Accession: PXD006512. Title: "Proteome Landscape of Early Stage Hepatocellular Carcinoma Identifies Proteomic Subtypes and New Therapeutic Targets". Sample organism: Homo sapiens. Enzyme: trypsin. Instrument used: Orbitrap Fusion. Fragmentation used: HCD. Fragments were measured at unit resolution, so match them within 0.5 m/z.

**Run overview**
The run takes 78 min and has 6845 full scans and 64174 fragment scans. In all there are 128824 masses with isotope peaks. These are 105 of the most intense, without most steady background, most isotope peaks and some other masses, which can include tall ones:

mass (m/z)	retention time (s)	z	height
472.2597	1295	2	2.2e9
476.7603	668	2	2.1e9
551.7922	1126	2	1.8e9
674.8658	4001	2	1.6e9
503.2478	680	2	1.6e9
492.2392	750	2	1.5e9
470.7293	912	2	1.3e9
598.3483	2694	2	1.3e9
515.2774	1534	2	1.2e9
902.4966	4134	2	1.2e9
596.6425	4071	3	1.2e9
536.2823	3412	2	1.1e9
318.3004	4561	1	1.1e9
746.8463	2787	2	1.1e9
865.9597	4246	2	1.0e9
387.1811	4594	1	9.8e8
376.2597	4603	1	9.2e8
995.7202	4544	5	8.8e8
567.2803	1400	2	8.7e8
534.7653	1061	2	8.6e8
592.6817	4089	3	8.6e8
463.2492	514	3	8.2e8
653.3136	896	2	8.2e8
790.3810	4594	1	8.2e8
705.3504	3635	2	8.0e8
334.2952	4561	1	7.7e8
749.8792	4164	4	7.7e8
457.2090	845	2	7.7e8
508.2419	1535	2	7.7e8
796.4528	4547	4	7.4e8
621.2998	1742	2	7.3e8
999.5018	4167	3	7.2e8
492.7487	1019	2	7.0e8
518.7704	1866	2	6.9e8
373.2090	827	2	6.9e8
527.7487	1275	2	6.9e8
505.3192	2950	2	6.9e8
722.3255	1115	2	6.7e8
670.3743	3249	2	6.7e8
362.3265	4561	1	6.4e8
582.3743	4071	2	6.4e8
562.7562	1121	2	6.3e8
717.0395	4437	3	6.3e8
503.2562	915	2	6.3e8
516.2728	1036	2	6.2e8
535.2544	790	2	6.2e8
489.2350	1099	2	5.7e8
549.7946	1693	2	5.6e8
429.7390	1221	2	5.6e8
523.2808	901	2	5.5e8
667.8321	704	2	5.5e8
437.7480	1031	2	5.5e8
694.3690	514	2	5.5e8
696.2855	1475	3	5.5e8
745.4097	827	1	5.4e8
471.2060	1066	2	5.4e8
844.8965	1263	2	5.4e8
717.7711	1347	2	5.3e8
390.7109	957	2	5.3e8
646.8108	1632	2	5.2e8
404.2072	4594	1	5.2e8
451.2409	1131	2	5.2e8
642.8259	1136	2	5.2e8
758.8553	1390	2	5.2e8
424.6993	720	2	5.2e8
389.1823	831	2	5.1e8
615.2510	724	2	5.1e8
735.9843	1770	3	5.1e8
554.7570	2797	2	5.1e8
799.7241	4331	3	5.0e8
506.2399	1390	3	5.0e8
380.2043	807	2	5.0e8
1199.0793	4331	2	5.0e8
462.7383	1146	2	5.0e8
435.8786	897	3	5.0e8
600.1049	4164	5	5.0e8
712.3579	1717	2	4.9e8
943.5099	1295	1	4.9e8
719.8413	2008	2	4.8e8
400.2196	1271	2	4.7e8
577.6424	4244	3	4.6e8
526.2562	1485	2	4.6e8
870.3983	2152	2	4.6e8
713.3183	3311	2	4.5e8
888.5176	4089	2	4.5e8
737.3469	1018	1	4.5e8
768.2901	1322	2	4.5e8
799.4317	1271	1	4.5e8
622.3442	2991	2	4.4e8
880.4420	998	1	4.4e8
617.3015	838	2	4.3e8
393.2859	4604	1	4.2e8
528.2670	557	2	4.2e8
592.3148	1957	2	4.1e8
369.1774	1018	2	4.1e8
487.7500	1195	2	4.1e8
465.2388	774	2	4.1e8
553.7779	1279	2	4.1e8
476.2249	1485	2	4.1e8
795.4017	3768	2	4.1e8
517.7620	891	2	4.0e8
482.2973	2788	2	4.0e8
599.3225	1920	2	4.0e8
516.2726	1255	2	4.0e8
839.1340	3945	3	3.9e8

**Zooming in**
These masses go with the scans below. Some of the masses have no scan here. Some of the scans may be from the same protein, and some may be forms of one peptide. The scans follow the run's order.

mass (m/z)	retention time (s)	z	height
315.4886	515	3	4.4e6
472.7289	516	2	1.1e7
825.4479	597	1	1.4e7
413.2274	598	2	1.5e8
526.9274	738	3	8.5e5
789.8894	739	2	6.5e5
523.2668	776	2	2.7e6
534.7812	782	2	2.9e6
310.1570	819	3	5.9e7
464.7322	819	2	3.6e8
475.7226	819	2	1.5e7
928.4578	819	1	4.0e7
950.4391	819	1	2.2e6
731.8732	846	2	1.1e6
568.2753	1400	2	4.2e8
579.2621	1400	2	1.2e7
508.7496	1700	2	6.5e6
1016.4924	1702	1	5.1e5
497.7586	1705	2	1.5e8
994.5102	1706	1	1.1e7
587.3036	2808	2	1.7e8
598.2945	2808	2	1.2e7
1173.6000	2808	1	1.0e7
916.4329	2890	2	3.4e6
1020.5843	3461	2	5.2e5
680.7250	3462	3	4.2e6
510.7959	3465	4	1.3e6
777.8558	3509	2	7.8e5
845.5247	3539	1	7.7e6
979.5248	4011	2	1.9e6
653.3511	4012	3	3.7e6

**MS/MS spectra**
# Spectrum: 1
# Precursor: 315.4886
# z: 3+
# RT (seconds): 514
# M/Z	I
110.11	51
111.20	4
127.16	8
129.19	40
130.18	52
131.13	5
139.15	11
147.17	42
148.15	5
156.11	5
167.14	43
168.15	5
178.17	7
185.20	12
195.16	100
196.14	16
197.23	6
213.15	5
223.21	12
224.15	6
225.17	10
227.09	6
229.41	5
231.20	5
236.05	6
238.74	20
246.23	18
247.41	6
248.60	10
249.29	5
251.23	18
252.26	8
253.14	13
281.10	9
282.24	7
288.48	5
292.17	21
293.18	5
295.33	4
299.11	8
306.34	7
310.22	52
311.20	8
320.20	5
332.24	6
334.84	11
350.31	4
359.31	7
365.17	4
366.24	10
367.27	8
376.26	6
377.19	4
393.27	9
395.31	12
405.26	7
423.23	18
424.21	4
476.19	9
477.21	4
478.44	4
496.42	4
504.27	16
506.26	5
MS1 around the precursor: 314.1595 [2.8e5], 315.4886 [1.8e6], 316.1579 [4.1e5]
Top hit: EM[+15.9949]GDHLVK
Reliability: confident, 99%
From: 4-hydroxyphenylpyruvate dioxygenase (HPD, P32754)
Annotation: 147.17 (y1); 246.23 (y2); 359.31 (y3); 496.42 (y4); 248.60 (y4 2+); 334.84 (y6 2+); 225.17 (b4 2+); 129.19 (y1-H2O); 110.11 (imm. H)

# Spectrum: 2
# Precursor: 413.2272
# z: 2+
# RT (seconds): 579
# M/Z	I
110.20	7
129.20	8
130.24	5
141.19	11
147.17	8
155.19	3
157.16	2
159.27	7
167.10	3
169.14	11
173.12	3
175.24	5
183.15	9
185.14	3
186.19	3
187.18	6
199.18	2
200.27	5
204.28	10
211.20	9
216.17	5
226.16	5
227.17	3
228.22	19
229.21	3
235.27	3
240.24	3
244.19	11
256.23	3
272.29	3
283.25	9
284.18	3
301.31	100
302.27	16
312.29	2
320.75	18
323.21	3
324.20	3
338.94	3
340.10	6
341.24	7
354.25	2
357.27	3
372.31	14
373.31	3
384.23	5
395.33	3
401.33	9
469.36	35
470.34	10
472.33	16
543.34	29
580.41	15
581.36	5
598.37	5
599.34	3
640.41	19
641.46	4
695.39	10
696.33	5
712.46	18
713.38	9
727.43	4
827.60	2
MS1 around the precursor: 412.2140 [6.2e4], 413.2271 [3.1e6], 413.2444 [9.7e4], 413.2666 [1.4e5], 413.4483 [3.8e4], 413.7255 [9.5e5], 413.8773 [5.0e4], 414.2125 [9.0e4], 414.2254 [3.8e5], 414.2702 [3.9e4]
Top hit: INEPAPGK
Reliability: confident, 99%
From: 4-hydroxyphenylpyruvate dioxygenase (HPD, P32754)
Annotation: 147.17 (y1); 204.28 (y2); 301.31 (y3); 372.31 (y4); 469.36 (y5); 598.37 (y6); 712.46 (y7); 228.22 (b2); 357.27 (b3); 129.20 (y1-H2O); 283.25 (y3-H2O); 354.25 (y4-H2O); 580.41 (y6-H2O); 695.39 (y7-NH3); 211.20 (b2-NH3); 200.27 (a2); 373.31 (y4 iso1); 470.34 (y5 iso1); 599.34 (y6 iso1); 696.33 (y7-NH3 iso1); 713.38 (y7 iso1)

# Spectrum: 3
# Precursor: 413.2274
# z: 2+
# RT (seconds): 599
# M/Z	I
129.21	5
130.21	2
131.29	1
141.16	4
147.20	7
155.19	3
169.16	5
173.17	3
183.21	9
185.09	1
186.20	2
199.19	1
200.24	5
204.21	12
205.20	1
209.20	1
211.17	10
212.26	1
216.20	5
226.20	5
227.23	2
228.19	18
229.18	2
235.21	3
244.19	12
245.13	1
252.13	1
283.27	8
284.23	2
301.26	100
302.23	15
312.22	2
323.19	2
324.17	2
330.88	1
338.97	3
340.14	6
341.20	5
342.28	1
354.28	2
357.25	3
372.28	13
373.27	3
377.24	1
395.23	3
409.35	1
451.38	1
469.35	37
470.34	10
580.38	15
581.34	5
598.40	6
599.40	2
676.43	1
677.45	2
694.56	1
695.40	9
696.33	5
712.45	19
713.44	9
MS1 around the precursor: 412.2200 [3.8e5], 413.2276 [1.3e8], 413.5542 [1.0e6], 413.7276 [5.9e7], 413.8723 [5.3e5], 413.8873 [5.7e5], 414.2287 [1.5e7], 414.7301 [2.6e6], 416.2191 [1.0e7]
The same precursor as scan 2 and at about the same time. The peaks in common include scan 2's b3, y1, y2, y3, y4, y5, y6 and y7.
Top hit: INEPAPGK
Reliability: confident, 99%
From: 4-hydroxyphenylpyruvate dioxygenase (HPD, P32754)
Annotation: 147.20 (y1); 204.21 (y2); 301.26 (y3); 372.28 (y4); 469.35 (y5); 235.21 (y5 2+); 598.40 (y6); 712.45 (y7); 228.19 (b2); 357.25 (b3); 129.21 (y1-H2O); 186.20 (y2-H2O); 283.27 (y3-H2O); 580.38 (y6-H2O); 695.40 (y7-NH3); 211.17 (b2-NH3); 340.14 (b3-NH3); 200.24 (a2); 373.27 (y4 iso1); 470.34 (y5 iso1); 599.40 (y6 iso1); 696.33 (y7-NH3 iso1); 713.44 (y7 iso1)

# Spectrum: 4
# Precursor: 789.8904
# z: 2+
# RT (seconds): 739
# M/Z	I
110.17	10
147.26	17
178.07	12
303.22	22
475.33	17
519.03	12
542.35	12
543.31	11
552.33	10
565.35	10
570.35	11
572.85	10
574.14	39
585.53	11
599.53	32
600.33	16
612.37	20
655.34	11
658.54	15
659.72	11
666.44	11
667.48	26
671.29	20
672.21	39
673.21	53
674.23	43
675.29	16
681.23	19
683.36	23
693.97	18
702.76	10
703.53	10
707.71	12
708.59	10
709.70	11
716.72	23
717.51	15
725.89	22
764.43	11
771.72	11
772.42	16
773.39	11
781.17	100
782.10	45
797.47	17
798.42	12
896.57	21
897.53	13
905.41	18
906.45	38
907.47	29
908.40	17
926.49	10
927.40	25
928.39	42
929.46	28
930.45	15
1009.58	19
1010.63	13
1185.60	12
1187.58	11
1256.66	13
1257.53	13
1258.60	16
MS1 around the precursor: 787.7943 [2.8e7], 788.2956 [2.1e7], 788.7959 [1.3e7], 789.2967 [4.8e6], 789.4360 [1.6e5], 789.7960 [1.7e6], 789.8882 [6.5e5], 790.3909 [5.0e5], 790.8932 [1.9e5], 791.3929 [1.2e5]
Top hit: EMGDHLVK[+57.0215]HGDGVK
Reliability: probable, 90%
From: 4-hydroxyphenylpyruvate dioxygenase (HPD, P32754)
Annotation: 147.26 (y1); 303.22 (y3); 475.33 (y5); 612.37 (y6); 797.47 (y7); 896.57 (y8); 1009.58 (y9); 574.14 (y10 2+); 570.35 (b5); 683.36 (b6); 667.48 (b12 2+); 764.43 (b7-H2O); 1258.60 (b11-H2O); 655.34 (a6); 781.17 (p-H2O 2+); 110.17 (imm. H); 897.53 (y8 iso1); 1010.63 (y9 iso1)

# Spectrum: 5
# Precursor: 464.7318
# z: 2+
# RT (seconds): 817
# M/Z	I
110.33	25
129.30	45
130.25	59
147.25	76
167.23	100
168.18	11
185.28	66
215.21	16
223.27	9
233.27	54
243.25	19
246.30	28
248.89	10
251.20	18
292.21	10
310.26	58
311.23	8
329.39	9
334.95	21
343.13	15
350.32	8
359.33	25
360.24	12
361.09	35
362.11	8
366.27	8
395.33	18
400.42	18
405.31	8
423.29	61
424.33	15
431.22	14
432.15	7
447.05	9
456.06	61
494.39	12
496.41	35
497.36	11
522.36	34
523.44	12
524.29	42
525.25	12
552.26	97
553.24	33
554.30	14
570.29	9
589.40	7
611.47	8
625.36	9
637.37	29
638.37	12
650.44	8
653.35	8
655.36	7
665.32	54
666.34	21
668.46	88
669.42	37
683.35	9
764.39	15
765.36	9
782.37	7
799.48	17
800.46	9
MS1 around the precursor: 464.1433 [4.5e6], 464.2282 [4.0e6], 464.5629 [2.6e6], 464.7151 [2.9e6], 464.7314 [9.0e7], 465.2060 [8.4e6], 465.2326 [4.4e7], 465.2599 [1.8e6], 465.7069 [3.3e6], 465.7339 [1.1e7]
Compared with scan 1, the neutral mass is about 15.99 Da lighter. The peaks in common include scan 1's y1, y2, y3, y4, y4 2+ and y6 2+.
Top hit: EMGDHLVK
Reliability: confident, 99%
From: 4-hydroxyphenylpyruvate dioxygenase (HPD, P32754)
Annotation: 147.25 (y1); 246.30 (y2); 359.33 (y3); 496.41 (y4); 248.89 (y4 2+); 611.47 (y5); 668.46 (y6); 334.95 (y6 2+); 799.48 (y7); 400.42 (y7 2+); 570.29 (b5); 683.35 (b6); 650.44 (y6-H2O); 243.25 (b2-H2O); 552.26 (b5-H2O); 665.32 (b6-H2O); 764.39 (b7-H2O); 233.27 (a2); 655.36 (a6); 456.06 (p-H2O 2+); 497.36 (y4 iso1); 553.24 (b5-H2O iso1); 666.34 (b6-H2O iso1); 669.42 (y6 iso1); 765.36 (b7-H2O iso1); 800.46 (y7 iso1)

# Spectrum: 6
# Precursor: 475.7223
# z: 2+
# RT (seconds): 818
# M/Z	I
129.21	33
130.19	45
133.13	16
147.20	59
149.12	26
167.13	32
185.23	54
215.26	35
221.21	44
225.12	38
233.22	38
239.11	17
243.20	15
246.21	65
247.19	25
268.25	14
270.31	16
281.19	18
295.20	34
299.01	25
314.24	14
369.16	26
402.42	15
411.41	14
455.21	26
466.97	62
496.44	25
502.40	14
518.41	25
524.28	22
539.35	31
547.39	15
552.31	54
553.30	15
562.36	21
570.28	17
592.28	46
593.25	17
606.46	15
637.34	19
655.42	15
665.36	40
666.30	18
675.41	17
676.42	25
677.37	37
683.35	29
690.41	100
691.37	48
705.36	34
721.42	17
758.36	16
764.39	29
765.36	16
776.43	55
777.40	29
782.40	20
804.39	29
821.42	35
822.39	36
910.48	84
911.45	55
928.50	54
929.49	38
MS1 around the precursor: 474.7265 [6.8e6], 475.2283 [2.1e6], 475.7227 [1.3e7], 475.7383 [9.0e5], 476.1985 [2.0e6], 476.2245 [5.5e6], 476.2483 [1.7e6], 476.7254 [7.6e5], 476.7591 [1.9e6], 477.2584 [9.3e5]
Compared with scan 5, this peptide measures about 21.98 Da heavier. Shared peaks include that scan's y1, y2 and y4. Moved by the same mass, divided by the ion's charge: that scan's b5 to 592.28, b6 to 705.36, y6 to 690.41, y7 to 821.42, y7 2+ to 411.41.
Top hit: EMGDHLVK and a sodium ion in place of a proton (+21.982 Da), position not fixed by the fragments
Reliability: probable, 90%
From: 4-hydroxyphenylpyruvate dioxygenase (HPD, P32754)
Annotation: 147.20 (y1); 246.21 (y2); 496.44 (y4); 690.41 (y6); 821.42 (y7); 411.41 (y7 2+); 455.21 (b4); 592.28 (b5); 705.36 (b6); 804.39 (b7); 129.21 (y1-H2O); 243.20 (b2-H2O); 233.22 (a2); 466.97 (p-H2O 2+); 593.25 (b5 iso1); 691.37 (y6 iso1)

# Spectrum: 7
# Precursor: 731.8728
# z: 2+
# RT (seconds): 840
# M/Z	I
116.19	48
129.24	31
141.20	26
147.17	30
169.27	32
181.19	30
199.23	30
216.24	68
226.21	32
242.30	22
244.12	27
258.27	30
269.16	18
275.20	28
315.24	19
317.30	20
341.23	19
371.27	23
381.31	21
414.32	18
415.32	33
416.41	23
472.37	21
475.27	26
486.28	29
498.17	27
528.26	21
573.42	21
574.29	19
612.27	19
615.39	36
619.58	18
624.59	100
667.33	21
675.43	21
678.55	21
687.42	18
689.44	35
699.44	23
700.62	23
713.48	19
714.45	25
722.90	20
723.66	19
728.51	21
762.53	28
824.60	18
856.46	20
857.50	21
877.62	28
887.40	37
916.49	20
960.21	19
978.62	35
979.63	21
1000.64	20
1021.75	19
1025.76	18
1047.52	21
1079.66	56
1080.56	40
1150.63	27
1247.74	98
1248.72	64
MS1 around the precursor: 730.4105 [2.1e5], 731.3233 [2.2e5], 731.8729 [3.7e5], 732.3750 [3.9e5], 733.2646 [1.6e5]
Top hit: SQPATTDSTVTVQK
Reliability: confident, 99%
From: Carnitine O-palmitoyltransferase 2, mitochondrial (CPT2, P23786)
Annotation: 147.17 (y1); 275.20 (y2); 475.27 (y4); 675.43 (y6); 762.53 (y7); 877.62 (y8); 978.62 (y9); 1079.66 (y10); 1150.63 (y11); 1247.74 (y12); 624.59 (y12 2+); 216.24 (b2); 129.24 (y1-H2O); 258.27 (y2-NH3); 199.23 (b2-NH3); 722.90 (p-H2O 2+); 979.63 (y9 iso1); 1080.56 (y10 iso1); 1248.72 (y12 iso1)

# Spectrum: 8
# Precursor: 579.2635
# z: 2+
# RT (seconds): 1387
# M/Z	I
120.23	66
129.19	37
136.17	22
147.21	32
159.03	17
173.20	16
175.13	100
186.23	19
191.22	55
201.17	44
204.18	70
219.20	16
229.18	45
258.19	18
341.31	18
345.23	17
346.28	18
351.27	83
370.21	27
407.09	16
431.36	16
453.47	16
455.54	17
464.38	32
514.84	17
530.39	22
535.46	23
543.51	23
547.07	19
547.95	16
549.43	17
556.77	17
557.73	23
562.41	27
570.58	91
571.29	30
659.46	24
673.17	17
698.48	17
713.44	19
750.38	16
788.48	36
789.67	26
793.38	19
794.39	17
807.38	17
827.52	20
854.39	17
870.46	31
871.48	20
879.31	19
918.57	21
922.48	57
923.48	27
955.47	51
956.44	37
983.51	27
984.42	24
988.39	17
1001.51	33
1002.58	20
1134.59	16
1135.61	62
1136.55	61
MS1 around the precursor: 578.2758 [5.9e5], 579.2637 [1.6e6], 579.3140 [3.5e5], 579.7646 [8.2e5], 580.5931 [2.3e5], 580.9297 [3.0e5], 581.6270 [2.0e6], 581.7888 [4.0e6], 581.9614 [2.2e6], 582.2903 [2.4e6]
Top hit: AFEEEQNLR and a sodium ion in place of a proton (+21.982 Da), position not fixed by the fragments
Reliability: probable, 90%
From: 4-hydroxyphenylpyruvate dioxygenase (HPD, P32754)
Annotation: 175.13 (y1); 530.39 (y4); 659.46 (y5); 788.48 (y6); 219.20 (b2); 370.21 (b3); 870.46 (b7); 983.51 (b8); 201.17 (b2-H2O); 191.22 (a2); 570.58 (p-H2O 2+); 120.23 (imm. F); 871.48 (b7 iso1)

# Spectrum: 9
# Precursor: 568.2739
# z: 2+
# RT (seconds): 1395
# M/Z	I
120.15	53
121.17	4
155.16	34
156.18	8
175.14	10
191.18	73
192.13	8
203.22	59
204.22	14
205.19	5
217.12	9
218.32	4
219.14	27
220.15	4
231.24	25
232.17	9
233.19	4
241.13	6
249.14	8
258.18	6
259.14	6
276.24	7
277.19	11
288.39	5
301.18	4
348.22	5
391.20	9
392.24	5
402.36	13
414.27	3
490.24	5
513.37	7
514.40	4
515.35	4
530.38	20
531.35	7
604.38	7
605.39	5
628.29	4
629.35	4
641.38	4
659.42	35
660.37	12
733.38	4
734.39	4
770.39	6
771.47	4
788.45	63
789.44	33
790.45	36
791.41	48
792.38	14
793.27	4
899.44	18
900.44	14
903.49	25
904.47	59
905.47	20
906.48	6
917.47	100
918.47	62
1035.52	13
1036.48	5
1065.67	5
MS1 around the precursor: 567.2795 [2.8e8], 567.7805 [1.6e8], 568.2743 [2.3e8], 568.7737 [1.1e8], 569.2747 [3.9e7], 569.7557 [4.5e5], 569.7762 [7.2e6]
Compared with scan 8, this peptide measures about 21.98 Da lighter. Recurring here: that scan's b2, y1, y4, y5 and y6. Moved by the same mass: scan 8's b3 to 348.22.
Top hit: AFEEEQNLR
Reliability: confident, 99%
From: 4-hydroxyphenylpyruvate dioxygenase (HPD, P32754)
Annotation: 175.14 (y1); 288.39 (y2); 402.36 (y3); 530.38 (y4); 659.42 (y5); 788.45 (y6); 917.47 (y7); 219.14 (b2); 348.22 (b3); 734.39 (b6); 513.37 (y4-NH3); 641.38 (y5-H2O); 770.39 (y6-H2O); 899.44 (y7-H2O); 191.18 (a2); 120.15 (imm. F); 531.35 (y4 iso1); 660.37 (y5 iso1); 789.44 (y6 iso1); 918.47 (y7 iso1)

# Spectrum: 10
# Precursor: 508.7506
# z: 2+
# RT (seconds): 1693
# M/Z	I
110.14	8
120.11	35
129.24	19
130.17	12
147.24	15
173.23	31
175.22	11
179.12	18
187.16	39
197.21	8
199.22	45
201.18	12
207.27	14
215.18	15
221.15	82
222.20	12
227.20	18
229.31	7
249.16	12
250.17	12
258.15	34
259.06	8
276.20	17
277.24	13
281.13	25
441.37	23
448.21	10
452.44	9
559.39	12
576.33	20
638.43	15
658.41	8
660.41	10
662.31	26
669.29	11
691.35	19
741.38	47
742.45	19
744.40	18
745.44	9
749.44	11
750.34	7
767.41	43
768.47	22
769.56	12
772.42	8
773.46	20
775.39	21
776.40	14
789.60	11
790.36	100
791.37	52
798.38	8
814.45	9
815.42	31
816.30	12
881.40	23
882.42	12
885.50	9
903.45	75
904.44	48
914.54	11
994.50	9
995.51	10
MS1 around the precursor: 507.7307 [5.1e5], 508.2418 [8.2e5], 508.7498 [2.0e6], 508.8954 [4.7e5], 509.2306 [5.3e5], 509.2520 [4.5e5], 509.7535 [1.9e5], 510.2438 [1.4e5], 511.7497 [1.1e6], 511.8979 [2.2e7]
Top hit: ILVDYDEK with a sodium ion in place of a proton (+21.982 Da) (unlocalised)
Reliability: probable, 90%
From: 4-hydroxyphenylpyruvate dioxygenase (HPD, P32754)
Annotation: 147.24 (y1); 276.20 (y2); 576.33 (y4); 691.35 (y5); 790.36 (y6); 903.45 (y7); 452.44 (y7 2+); 227.20 (b2); 441.37 (b4); 741.38 (b6); 258.15 (y2-H2O); 772.42 (y6-H2O); 199.22 (a2); 742.45 (b6 iso1); 791.37 (y6 iso1); 904.44 (y7 iso1)

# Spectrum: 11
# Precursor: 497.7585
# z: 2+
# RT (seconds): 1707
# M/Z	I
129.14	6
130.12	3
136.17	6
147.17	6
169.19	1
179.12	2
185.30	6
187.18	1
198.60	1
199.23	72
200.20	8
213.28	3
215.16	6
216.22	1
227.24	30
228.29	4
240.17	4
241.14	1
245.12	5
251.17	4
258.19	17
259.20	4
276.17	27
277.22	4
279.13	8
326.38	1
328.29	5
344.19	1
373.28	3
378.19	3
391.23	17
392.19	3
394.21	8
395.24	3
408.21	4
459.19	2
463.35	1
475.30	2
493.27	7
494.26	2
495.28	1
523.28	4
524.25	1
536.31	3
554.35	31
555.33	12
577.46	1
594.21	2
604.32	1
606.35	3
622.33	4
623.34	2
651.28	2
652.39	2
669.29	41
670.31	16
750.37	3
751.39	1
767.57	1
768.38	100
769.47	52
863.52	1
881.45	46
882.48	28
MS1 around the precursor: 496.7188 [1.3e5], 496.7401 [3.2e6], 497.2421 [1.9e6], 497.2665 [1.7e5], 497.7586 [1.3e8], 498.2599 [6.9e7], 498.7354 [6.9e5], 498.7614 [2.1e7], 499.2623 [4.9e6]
Relative to scan 10, the neutral mass is about 21.98 Da lighter. Shared peaks include that scan's b2, y1 and y2. Moved by the same mass: scan 10's y4 to 554.35, y5 to 669.29, y6 to 768.38, y7 to 881.45.
Top hit: ILVDYDEK
Reliability: confident, 99%
From: 4-hydroxyphenylpyruvate dioxygenase (HPD, P32754)
Annotation: 147.17 (y1); 276.17 (y2); 391.23 (y3); 554.35 (y4); 669.29 (y5); 768.38 (y6); 881.45 (y7); 227.24 (b2); 129.14 (y1-H2O); 258.19 (y2-H2O); 373.28 (y3-H2O); 536.31 (y4-H2O); 651.28 (y5-H2O); 750.37 (y6-H2O); 199.23 (a2); 136.17 (imm. Y); 392.19 (y3 iso1); 555.33 (y4 iso1); 670.31 (y5 iso1); 769.47 (y6 iso1); 882.48 (y7 iso1)

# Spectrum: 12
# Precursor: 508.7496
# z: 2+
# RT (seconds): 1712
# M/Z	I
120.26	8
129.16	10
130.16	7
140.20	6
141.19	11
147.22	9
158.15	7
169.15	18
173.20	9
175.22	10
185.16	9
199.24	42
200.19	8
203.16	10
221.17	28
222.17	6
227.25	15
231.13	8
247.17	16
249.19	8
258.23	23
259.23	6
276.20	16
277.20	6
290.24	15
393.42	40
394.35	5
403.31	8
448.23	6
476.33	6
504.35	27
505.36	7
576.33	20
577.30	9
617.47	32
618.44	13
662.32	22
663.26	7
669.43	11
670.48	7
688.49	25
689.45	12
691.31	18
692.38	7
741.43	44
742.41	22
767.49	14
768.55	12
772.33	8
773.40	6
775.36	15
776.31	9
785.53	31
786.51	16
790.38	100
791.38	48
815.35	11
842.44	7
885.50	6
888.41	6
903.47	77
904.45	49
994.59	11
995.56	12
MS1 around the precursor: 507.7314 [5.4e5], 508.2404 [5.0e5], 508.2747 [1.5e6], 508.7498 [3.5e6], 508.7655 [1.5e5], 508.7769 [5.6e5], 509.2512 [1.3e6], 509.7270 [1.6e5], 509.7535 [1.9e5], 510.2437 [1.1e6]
The same precursor as scan 10 and at about the same time. A modification may sit on another residue here, which would move the fragments between the two sites. Shared peaks include that scan's b2, b6, y1, y2, y5, y6 and y7.
Top hit: ILVDYDEK and a sodium ion in place of a proton (+21.982 Da), position not fixed by the fragments
Reliability: probable, 90%
From: 4-hydroxyphenylpyruvate dioxygenase (HPD, P32754)
Annotation: 147.22 (y1); 276.20 (y2); 691.31 (y5); 790.38 (y6); 903.47 (y7); 227.25 (b2); 741.43 (b6); 129.16 (y1-H2O); 258.23 (y2-H2O); 772.33 (y6-H2O); 885.50 (y7-H2O); 199.24 (a2); 842.44 (a7); 692.38 (y5 iso1); 742.41 (b6 iso1); 791.38 (y6 iso1); 904.45 (y7 iso1)

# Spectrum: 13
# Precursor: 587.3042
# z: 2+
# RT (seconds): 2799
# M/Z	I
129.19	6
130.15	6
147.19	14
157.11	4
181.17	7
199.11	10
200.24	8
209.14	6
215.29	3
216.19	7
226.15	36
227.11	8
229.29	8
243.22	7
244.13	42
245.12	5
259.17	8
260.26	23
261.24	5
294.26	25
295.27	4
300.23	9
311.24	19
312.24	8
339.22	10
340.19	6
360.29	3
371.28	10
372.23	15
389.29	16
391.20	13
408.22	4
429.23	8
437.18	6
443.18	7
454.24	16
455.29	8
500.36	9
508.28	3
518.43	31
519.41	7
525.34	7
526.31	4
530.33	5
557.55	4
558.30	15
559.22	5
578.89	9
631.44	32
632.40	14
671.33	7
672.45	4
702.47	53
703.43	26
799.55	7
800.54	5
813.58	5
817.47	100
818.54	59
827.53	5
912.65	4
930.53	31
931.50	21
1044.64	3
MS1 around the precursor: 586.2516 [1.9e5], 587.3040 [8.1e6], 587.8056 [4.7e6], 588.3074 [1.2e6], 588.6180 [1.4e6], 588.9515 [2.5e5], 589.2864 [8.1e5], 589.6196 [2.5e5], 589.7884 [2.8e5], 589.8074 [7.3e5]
Top hit: ENIDALEELK
Reliability: confident, 99%
From: 4-hydroxyphenylpyruvate dioxygenase (HPD, P32754)
Annotation: 147.19 (y1); 260.26 (y2); 389.29 (y3); 518.43 (y4); 631.44 (y5); 702.47 (y6); 817.47 (y7); 930.53 (y8); 1044.64 (y9); 244.13 (b2); 129.19 (y1-H2O); 243.22 (y2-NH3); 371.28 (y3-H2O); 372.23 (y3-NH3); 500.36 (y4-H2O); 799.55 (y7-H2O); 912.65 (y8-H2O); 226.15 (b2-H2O); 339.22 (b3-H2O); 454.24 (b4-H2O); 525.34 (b5-H2O); 216.19 (a2); 519.41 (y4 iso1); 632.40 (y5 iso1); 703.43 (y6 iso1); 818.54 (y7 iso1); 931.50 (y8 iso1)

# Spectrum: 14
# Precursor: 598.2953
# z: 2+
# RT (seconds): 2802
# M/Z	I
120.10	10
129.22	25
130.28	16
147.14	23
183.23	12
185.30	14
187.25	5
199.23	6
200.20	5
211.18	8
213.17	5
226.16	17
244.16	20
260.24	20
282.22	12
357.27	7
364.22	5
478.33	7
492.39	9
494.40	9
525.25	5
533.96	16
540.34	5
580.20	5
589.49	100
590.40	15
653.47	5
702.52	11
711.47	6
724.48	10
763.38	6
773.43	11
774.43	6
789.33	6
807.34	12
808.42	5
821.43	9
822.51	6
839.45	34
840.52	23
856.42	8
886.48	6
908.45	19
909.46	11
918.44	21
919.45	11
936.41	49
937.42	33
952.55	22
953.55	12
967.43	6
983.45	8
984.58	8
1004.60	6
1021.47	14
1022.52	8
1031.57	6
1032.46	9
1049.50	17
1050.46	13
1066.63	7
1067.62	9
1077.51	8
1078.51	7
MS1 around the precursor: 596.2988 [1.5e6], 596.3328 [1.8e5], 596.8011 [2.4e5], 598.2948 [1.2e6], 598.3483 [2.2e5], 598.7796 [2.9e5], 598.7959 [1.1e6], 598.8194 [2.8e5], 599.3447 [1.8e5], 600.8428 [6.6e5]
Compared with scan 13, the neutral mass is about 21.98 Da heavier. Shared peaks include that scan's b2, y1 and y2. Moved by the same mass: scan 13's y4 to 540.34, y5 to 653.47, y6 to 724.48, y7 to 839.45, y8 to 952.55.
Top hit: ENIDALEELK and a sodium ion in place of a proton (+21.982 Da), position not fixed by the fragments
Reliability: probable, 90%
From: 4-hydroxyphenylpyruvate dioxygenase (HPD, P32754)
Annotation: 147.14 (y1); 260.24 (y2); 540.34 (y4); 653.47 (y5); 724.48 (y6); 839.45 (y7); 952.55 (y8); 1066.63 (y9); 533.96 (y9 2+); 244.16 (b2); 357.27 (b3); 807.34 (b7); 936.41 (b8); 1049.50 (b9); 129.22 (y1-H2O); 821.43 (y7-H2O); 226.16 (b2-H2O); 525.25 (b5-H2O); 789.33 (b7-H2O); 918.44 (b8-H2O); 1031.57 (b9-H2O); 1032.46 (b9-NH3); 908.45 (a8); 1021.47 (a9); 589.49 (p-H2O 2+); 808.42 (b7 iso1); 840.52 (y7 iso1); 919.45 (b8-H2O iso1); 937.42 (b8 iso1); 953.55 (y8 iso1); 1050.46 (b9 iso1)

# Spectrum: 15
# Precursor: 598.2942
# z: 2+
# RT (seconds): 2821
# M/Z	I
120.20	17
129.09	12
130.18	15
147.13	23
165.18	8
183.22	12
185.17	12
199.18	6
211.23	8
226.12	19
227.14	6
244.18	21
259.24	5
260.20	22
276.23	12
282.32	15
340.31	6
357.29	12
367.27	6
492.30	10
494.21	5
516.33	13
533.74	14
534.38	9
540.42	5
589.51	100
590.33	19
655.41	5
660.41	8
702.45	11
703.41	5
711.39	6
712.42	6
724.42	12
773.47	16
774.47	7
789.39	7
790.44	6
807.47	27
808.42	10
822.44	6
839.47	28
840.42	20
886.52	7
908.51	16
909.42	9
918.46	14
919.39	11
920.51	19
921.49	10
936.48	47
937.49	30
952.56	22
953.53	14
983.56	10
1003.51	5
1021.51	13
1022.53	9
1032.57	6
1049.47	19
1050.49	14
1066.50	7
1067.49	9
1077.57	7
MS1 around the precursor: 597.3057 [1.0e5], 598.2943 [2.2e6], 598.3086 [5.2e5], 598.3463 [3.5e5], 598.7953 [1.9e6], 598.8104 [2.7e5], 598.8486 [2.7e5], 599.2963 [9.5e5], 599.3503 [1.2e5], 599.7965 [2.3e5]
Same precursor as scan 14 and at about the same time. A modification may sit on another residue here, which would move the fragments between the two sites. The peaks in common include that scan's b8, b9, y1, y2, y7, y8, y9 and y9 2+.
Top hit: ENIDALEELK + a sodium ion in place of a proton (+21.982 Da) (site open)
Reliability: probable, 90%
From: 4-hydroxyphenylpyruvate dioxygenase (HPD, P32754)
Annotation: 147.13 (y1); 260.20 (y2); 702.45 (y6); 839.47 (y7); 952.56 (y8); 1066.50 (y9); 533.74 (y9 2+); 244.18 (b2); 357.29 (b3); 494.21 (b4); 807.47 (b7); 936.48 (b8); 1049.47 (b9); 129.09 (y1-H2O); 130.18 (y1-NH3); 822.44 (y7-NH3); 226.12 (b2-H2O); 340.31 (b3-NH3); 660.41 (b6-H2O); 789.39 (b7-H2O); 918.46 (b8-H2O); 1032.57 (b9-NH3); 1021.51 (a9); 589.51 (p-H2O 2+); 703.41 (y6 iso1); 808.42 (b7 iso1); 937.49 (b8 iso1); 953.53 (y8 iso1); 1050.49 (b9 iso1)

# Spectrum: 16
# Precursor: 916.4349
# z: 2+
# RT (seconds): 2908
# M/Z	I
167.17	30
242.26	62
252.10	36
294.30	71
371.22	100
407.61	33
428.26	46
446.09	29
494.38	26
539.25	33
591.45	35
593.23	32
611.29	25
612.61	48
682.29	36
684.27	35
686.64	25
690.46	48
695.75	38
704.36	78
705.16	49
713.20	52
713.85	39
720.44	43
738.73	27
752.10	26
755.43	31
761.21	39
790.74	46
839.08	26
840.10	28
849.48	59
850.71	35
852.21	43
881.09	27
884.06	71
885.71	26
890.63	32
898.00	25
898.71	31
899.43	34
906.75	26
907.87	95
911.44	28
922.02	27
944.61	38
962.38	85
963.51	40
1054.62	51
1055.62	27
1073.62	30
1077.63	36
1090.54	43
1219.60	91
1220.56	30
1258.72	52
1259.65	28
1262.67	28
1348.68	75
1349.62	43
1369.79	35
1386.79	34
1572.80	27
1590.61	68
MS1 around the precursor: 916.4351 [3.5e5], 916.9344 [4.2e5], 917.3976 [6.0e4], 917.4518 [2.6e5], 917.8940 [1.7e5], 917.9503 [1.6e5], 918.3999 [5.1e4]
Top hit: HNH[+57.0215]QGFGAGNFNSLFK
Reliability: likely, 75%
Close rivals: something unlisted [unlikely, 25%]
From: 4-hydroxyphenylpyruvate dioxygenase (HPD, P32754), if the peptide is right
Annotation: 294.30 (y2); 494.38 (y4); 755.43 (y6); 1054.62 (y10); 1258.72 (y12); 1386.79 (y13); 252.10 (b2); 446.09 (b3); 1077.63 (b10); 839.08 (y15-H2O 2+); 428.26 (b3-H2O); 907.87 (p-H2O 2+); 1055.62 (y10 iso1); 1259.65 (y12 iso1)

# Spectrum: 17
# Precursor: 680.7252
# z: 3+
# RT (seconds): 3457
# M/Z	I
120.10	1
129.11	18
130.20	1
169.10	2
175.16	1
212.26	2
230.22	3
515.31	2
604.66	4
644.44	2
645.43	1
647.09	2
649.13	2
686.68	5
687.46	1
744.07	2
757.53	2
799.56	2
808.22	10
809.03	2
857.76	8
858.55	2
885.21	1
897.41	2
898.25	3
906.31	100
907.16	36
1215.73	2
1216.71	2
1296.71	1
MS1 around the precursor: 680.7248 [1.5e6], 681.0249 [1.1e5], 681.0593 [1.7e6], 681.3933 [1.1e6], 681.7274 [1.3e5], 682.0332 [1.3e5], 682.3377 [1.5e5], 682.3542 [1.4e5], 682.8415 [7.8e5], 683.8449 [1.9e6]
Top hit: TKPVQDRPTLFLEVIQR
Reliability: confident, 99%
From: 4-hydroxyphenylpyruvate dioxygenase (HPD, P32754)
Annotation: 175.16 (y1); 644.44 (y5); 757.53 (y6); 1215.73 (y10); 686.68 (y11 2+); 808.22 (y13 2+); 857.76 (y14 2+); 906.31 (y15 2+); 604.66 (y15 3+); 230.22 (b2); 120.10 (imm. F); 645.43 (y5 iso1); 1216.71 (y10 iso1)

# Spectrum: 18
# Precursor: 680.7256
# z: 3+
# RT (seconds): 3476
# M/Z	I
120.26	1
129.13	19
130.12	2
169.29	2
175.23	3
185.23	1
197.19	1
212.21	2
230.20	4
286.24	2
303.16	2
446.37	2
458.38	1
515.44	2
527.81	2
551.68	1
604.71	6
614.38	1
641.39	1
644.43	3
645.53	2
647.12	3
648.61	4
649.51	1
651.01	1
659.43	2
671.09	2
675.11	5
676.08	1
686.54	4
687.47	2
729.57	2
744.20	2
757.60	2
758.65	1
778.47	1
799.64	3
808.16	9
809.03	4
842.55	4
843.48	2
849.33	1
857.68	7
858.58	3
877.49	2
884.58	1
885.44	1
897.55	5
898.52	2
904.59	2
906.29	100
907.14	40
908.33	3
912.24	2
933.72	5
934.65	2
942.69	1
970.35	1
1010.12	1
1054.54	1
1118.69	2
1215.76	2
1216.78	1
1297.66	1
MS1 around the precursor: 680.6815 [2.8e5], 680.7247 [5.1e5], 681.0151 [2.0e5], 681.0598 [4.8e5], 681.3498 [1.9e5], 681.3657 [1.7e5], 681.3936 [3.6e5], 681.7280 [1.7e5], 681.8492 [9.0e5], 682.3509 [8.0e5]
Same precursor as scan 17 and at about the same time. Recurring here: that scan's y1, y5, y10, y11 2+, y13 2+, y14 2+, y15 2+ and y15 3+.
Top hit: TKPVQDRPTLFLEVIQR
Reliability: confident, 99%
From: 4-hydroxyphenylpyruvate dioxygenase (HPD, P32754)
Annotation: 175.23 (y1); 644.43 (y5); 1215.76 (y10); 686.54 (y11 2+); 744.20 (y12 2+); 808.16 (y13 2+); 857.68 (y14 2+); 906.29 (y15 2+); 604.71 (y15 3+); 647.12 (y16 3+); 230.20 (b2); 933.72 (b16 2+); 675.11 (p-H2O 3+); 645.53 (y5 iso1); 1216.78 (y10 iso1)

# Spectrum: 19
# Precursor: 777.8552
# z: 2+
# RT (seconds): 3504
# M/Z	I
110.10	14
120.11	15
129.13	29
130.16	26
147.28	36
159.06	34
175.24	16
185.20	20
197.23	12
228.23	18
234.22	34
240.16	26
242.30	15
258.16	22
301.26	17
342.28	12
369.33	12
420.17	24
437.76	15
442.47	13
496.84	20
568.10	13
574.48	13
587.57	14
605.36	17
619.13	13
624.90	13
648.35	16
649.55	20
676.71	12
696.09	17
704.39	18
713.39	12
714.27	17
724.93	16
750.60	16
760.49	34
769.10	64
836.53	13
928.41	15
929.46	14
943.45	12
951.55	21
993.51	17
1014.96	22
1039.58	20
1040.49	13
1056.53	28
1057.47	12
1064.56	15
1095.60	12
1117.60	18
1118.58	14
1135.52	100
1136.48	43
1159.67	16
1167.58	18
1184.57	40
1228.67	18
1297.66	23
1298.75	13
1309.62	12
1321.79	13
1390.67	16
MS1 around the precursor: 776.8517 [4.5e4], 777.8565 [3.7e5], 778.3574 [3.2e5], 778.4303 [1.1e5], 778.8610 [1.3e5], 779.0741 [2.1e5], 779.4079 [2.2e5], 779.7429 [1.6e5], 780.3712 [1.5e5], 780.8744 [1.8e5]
Top hit: EQLQQEIEDWSK with a sodium ion in place of a proton (+21.982 Da) (unlocalised)
Reliability: probable, 90%
From: Transport and Golgi organization protein 1 homolog (MIA3, Q5JRA6)
Annotation: 147.28 (y1); 234.22 (y2); 420.17 (y3); 928.41 (y7); 1056.53 (y8); 1184.57 (y9); 1297.66 (y10); 649.55 (y10 2+); 713.39 (y11 2+); 258.16 (b2); 1135.52 (b9); 129.13 (y1-H2O); 1167.58 (y9-NH3); 240.16 (b2-H2O); 1117.60 (b9-H2O); 1390.67 (b11-H2O); 760.49 (y6-NH3 or b6-H2O); 769.10 (p-H2O 2+); 159.06 (imm. W); 1057.47 (y8 iso1); 1118.58 (b9-H2O iso1); 1136.48 (b9 iso1); 1298.75 (y10 iso1)

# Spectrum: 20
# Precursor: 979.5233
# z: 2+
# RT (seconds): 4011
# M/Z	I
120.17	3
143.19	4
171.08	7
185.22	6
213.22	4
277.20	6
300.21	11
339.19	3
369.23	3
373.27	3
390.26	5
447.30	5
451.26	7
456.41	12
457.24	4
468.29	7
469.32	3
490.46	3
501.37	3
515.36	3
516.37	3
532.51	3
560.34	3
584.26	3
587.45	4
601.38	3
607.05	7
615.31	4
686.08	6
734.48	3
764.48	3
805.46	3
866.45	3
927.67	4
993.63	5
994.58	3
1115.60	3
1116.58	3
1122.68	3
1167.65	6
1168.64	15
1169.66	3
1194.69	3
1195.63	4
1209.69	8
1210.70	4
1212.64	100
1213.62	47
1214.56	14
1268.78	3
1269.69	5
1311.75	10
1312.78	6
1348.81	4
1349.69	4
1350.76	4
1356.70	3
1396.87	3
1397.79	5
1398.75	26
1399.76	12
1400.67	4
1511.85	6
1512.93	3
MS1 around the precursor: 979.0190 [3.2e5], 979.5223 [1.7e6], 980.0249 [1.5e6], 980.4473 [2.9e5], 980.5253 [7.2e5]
Top hit: GLEFLSVPSTYYK[+57.0215]QLR
Reliability: likely, 70%
Close rivals: something unlisted [unlikely, 30%]
From: 4-hydroxyphenylpyruvate dioxygenase (HPD, P32754), if the peptide is right
Annotation: 601.38 (y4); 764.48 (y5); 927.67 (y6); 1115.60 (y8); 1212.64 (y9); 1311.75 (y10); 1398.75 (y11); 1511.85 (y12); 171.08 (b2); 300.21 (b3); 447.30 (b4); 560.34 (b5); 1195.63 (y9-NH3); 143.19 (a2); 120.17 (imm. F); 1116.58 (y8 iso1); 1213.62 (y9 iso1); 1312.78 (y10 iso1); 1399.76 (y11 iso1); 1512.93 (y12 iso1)

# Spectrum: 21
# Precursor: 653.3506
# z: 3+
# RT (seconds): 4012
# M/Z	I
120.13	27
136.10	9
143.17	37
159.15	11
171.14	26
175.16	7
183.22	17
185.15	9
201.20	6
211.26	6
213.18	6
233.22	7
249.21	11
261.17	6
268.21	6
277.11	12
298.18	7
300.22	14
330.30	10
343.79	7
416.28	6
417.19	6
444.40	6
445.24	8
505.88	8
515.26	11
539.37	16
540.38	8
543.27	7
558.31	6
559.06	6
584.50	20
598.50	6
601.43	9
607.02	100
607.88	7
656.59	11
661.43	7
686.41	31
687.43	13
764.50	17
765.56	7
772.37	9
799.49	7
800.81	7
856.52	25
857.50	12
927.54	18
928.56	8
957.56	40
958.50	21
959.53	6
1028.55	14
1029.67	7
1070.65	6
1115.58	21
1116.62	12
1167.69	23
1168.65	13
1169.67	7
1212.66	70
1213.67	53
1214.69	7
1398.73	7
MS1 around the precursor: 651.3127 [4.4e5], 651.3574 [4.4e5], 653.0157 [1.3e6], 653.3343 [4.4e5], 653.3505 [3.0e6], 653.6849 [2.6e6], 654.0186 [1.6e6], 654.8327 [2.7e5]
Top hit: GLEFLSVPSTYYK[+57.0215]QLR
Reliability: probable, 90%
From: 4-hydroxyphenylpyruvate dioxygenase (HPD, P32754)
Annotation: 175.16 (y1); 416.28 (y3); 601.43 (y4); 764.50 (y5); 927.54 (y6); 1028.55 (y7); 1115.58 (y8); 558.31 (y8 2+); 1212.66 (y9); 607.02 (y9 2+); 656.59 (y10 2+); 1398.73 (y11); 171.14 (b2); 300.22 (b3); 772.37 (b13 2+); 143.17 (a2); 120.13 (imm. F); 136.10 (imm. Y); 765.56 (y5 iso1); 928.56 (y6 iso1); 1029.67 (y7 iso1); 1116.62 (y8 iso1); 1213.67 (y9 iso1)

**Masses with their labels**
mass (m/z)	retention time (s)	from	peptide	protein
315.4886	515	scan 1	EM[+15.9949]GDHLVK	HPD
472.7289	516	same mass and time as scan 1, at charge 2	EM[+15.9949]GDHLVK	HPD
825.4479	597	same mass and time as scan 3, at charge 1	INEPAPGK	HPD
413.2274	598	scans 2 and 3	INEPAPGK	HPD
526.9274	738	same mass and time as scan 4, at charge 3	EMGDHLVK[+57.0215]HGDGVK	HPD
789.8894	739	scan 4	EMGDHLVK[+57.0215]HGDGVK	HPD
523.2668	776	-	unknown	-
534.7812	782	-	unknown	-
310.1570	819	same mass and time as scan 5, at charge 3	EMGDHLVK	HPD
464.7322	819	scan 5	EMGDHLVK	HPD
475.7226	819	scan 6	EMGDHLVK with a sodium ion in place of a proton (+21.982 Da); the site is not settled	HPD
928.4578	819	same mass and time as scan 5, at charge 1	EMGDHLVK	HPD
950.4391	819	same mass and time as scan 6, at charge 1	EMGDHLVK and a sodium ion in place of a proton (+21.982 Da), position not fixed by the fragments	HPD
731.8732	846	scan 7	SQPATTDSTVTVQK	CPT2
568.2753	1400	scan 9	AFEEEQNLR	HPD
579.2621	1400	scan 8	AFEEEQNLR with a sodium ion in place of a proton (+21.982 Da); the site is not settled	HPD
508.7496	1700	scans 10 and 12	ILVDYDEK and a sodium ion in place of a proton (+21.982 Da), position not fixed by the fragments	HPD
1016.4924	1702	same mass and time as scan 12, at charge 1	ILVDYDEK plus a sodium ion in place of a proton (+21.982 Da), site not determined	HPD
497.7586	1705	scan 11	ILVDYDEK	HPD
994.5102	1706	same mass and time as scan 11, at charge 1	ILVDYDEK	HPD
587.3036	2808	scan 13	ENIDALEELK	HPD
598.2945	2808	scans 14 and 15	ENIDALEELK, carrying a sodium ion in place of a proton (+21.982 Da) at an undetermined site	HPD
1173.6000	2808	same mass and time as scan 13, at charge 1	ENIDALEELK	HPD
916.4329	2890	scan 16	HNH[+57.0215]QGFGAGNFNSLFK (uncertain)	HPD, if the peptide is right
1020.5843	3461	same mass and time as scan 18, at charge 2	TKPVQDRPTLFLEVIQR	HPD
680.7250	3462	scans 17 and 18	TKPVQDRPTLFLEVIQR	HPD
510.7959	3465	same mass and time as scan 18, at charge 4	TKPVQDRPTLFLEVIQR	HPD
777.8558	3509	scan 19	EQLQQEIEDWSK with a sodium ion in place of a proton (+21.982 Da); the site is not settled	MIA3
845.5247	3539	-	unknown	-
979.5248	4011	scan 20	GLEFLSVPSTYYK[+57.0215]QLR (uncertain)	HPD, if the peptide is right
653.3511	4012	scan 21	GLEFLSVPSTYYK[+57.0215]QLR	HPD

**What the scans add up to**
- Scans 1, 2, 3, 4, 5, 6, 8, 9, 10, 11, 12, 13, 14, 15, 17, 18 and 21: 8 peptides of 4-hydroxyphenylpyruvate dioxygenase (HPD, P32754). These scans cover residues 81-94, 240-247, 285-300, 312-329, 337-353 and 370-378 of its 393 residues. Scans 16 and 20 may belong here too.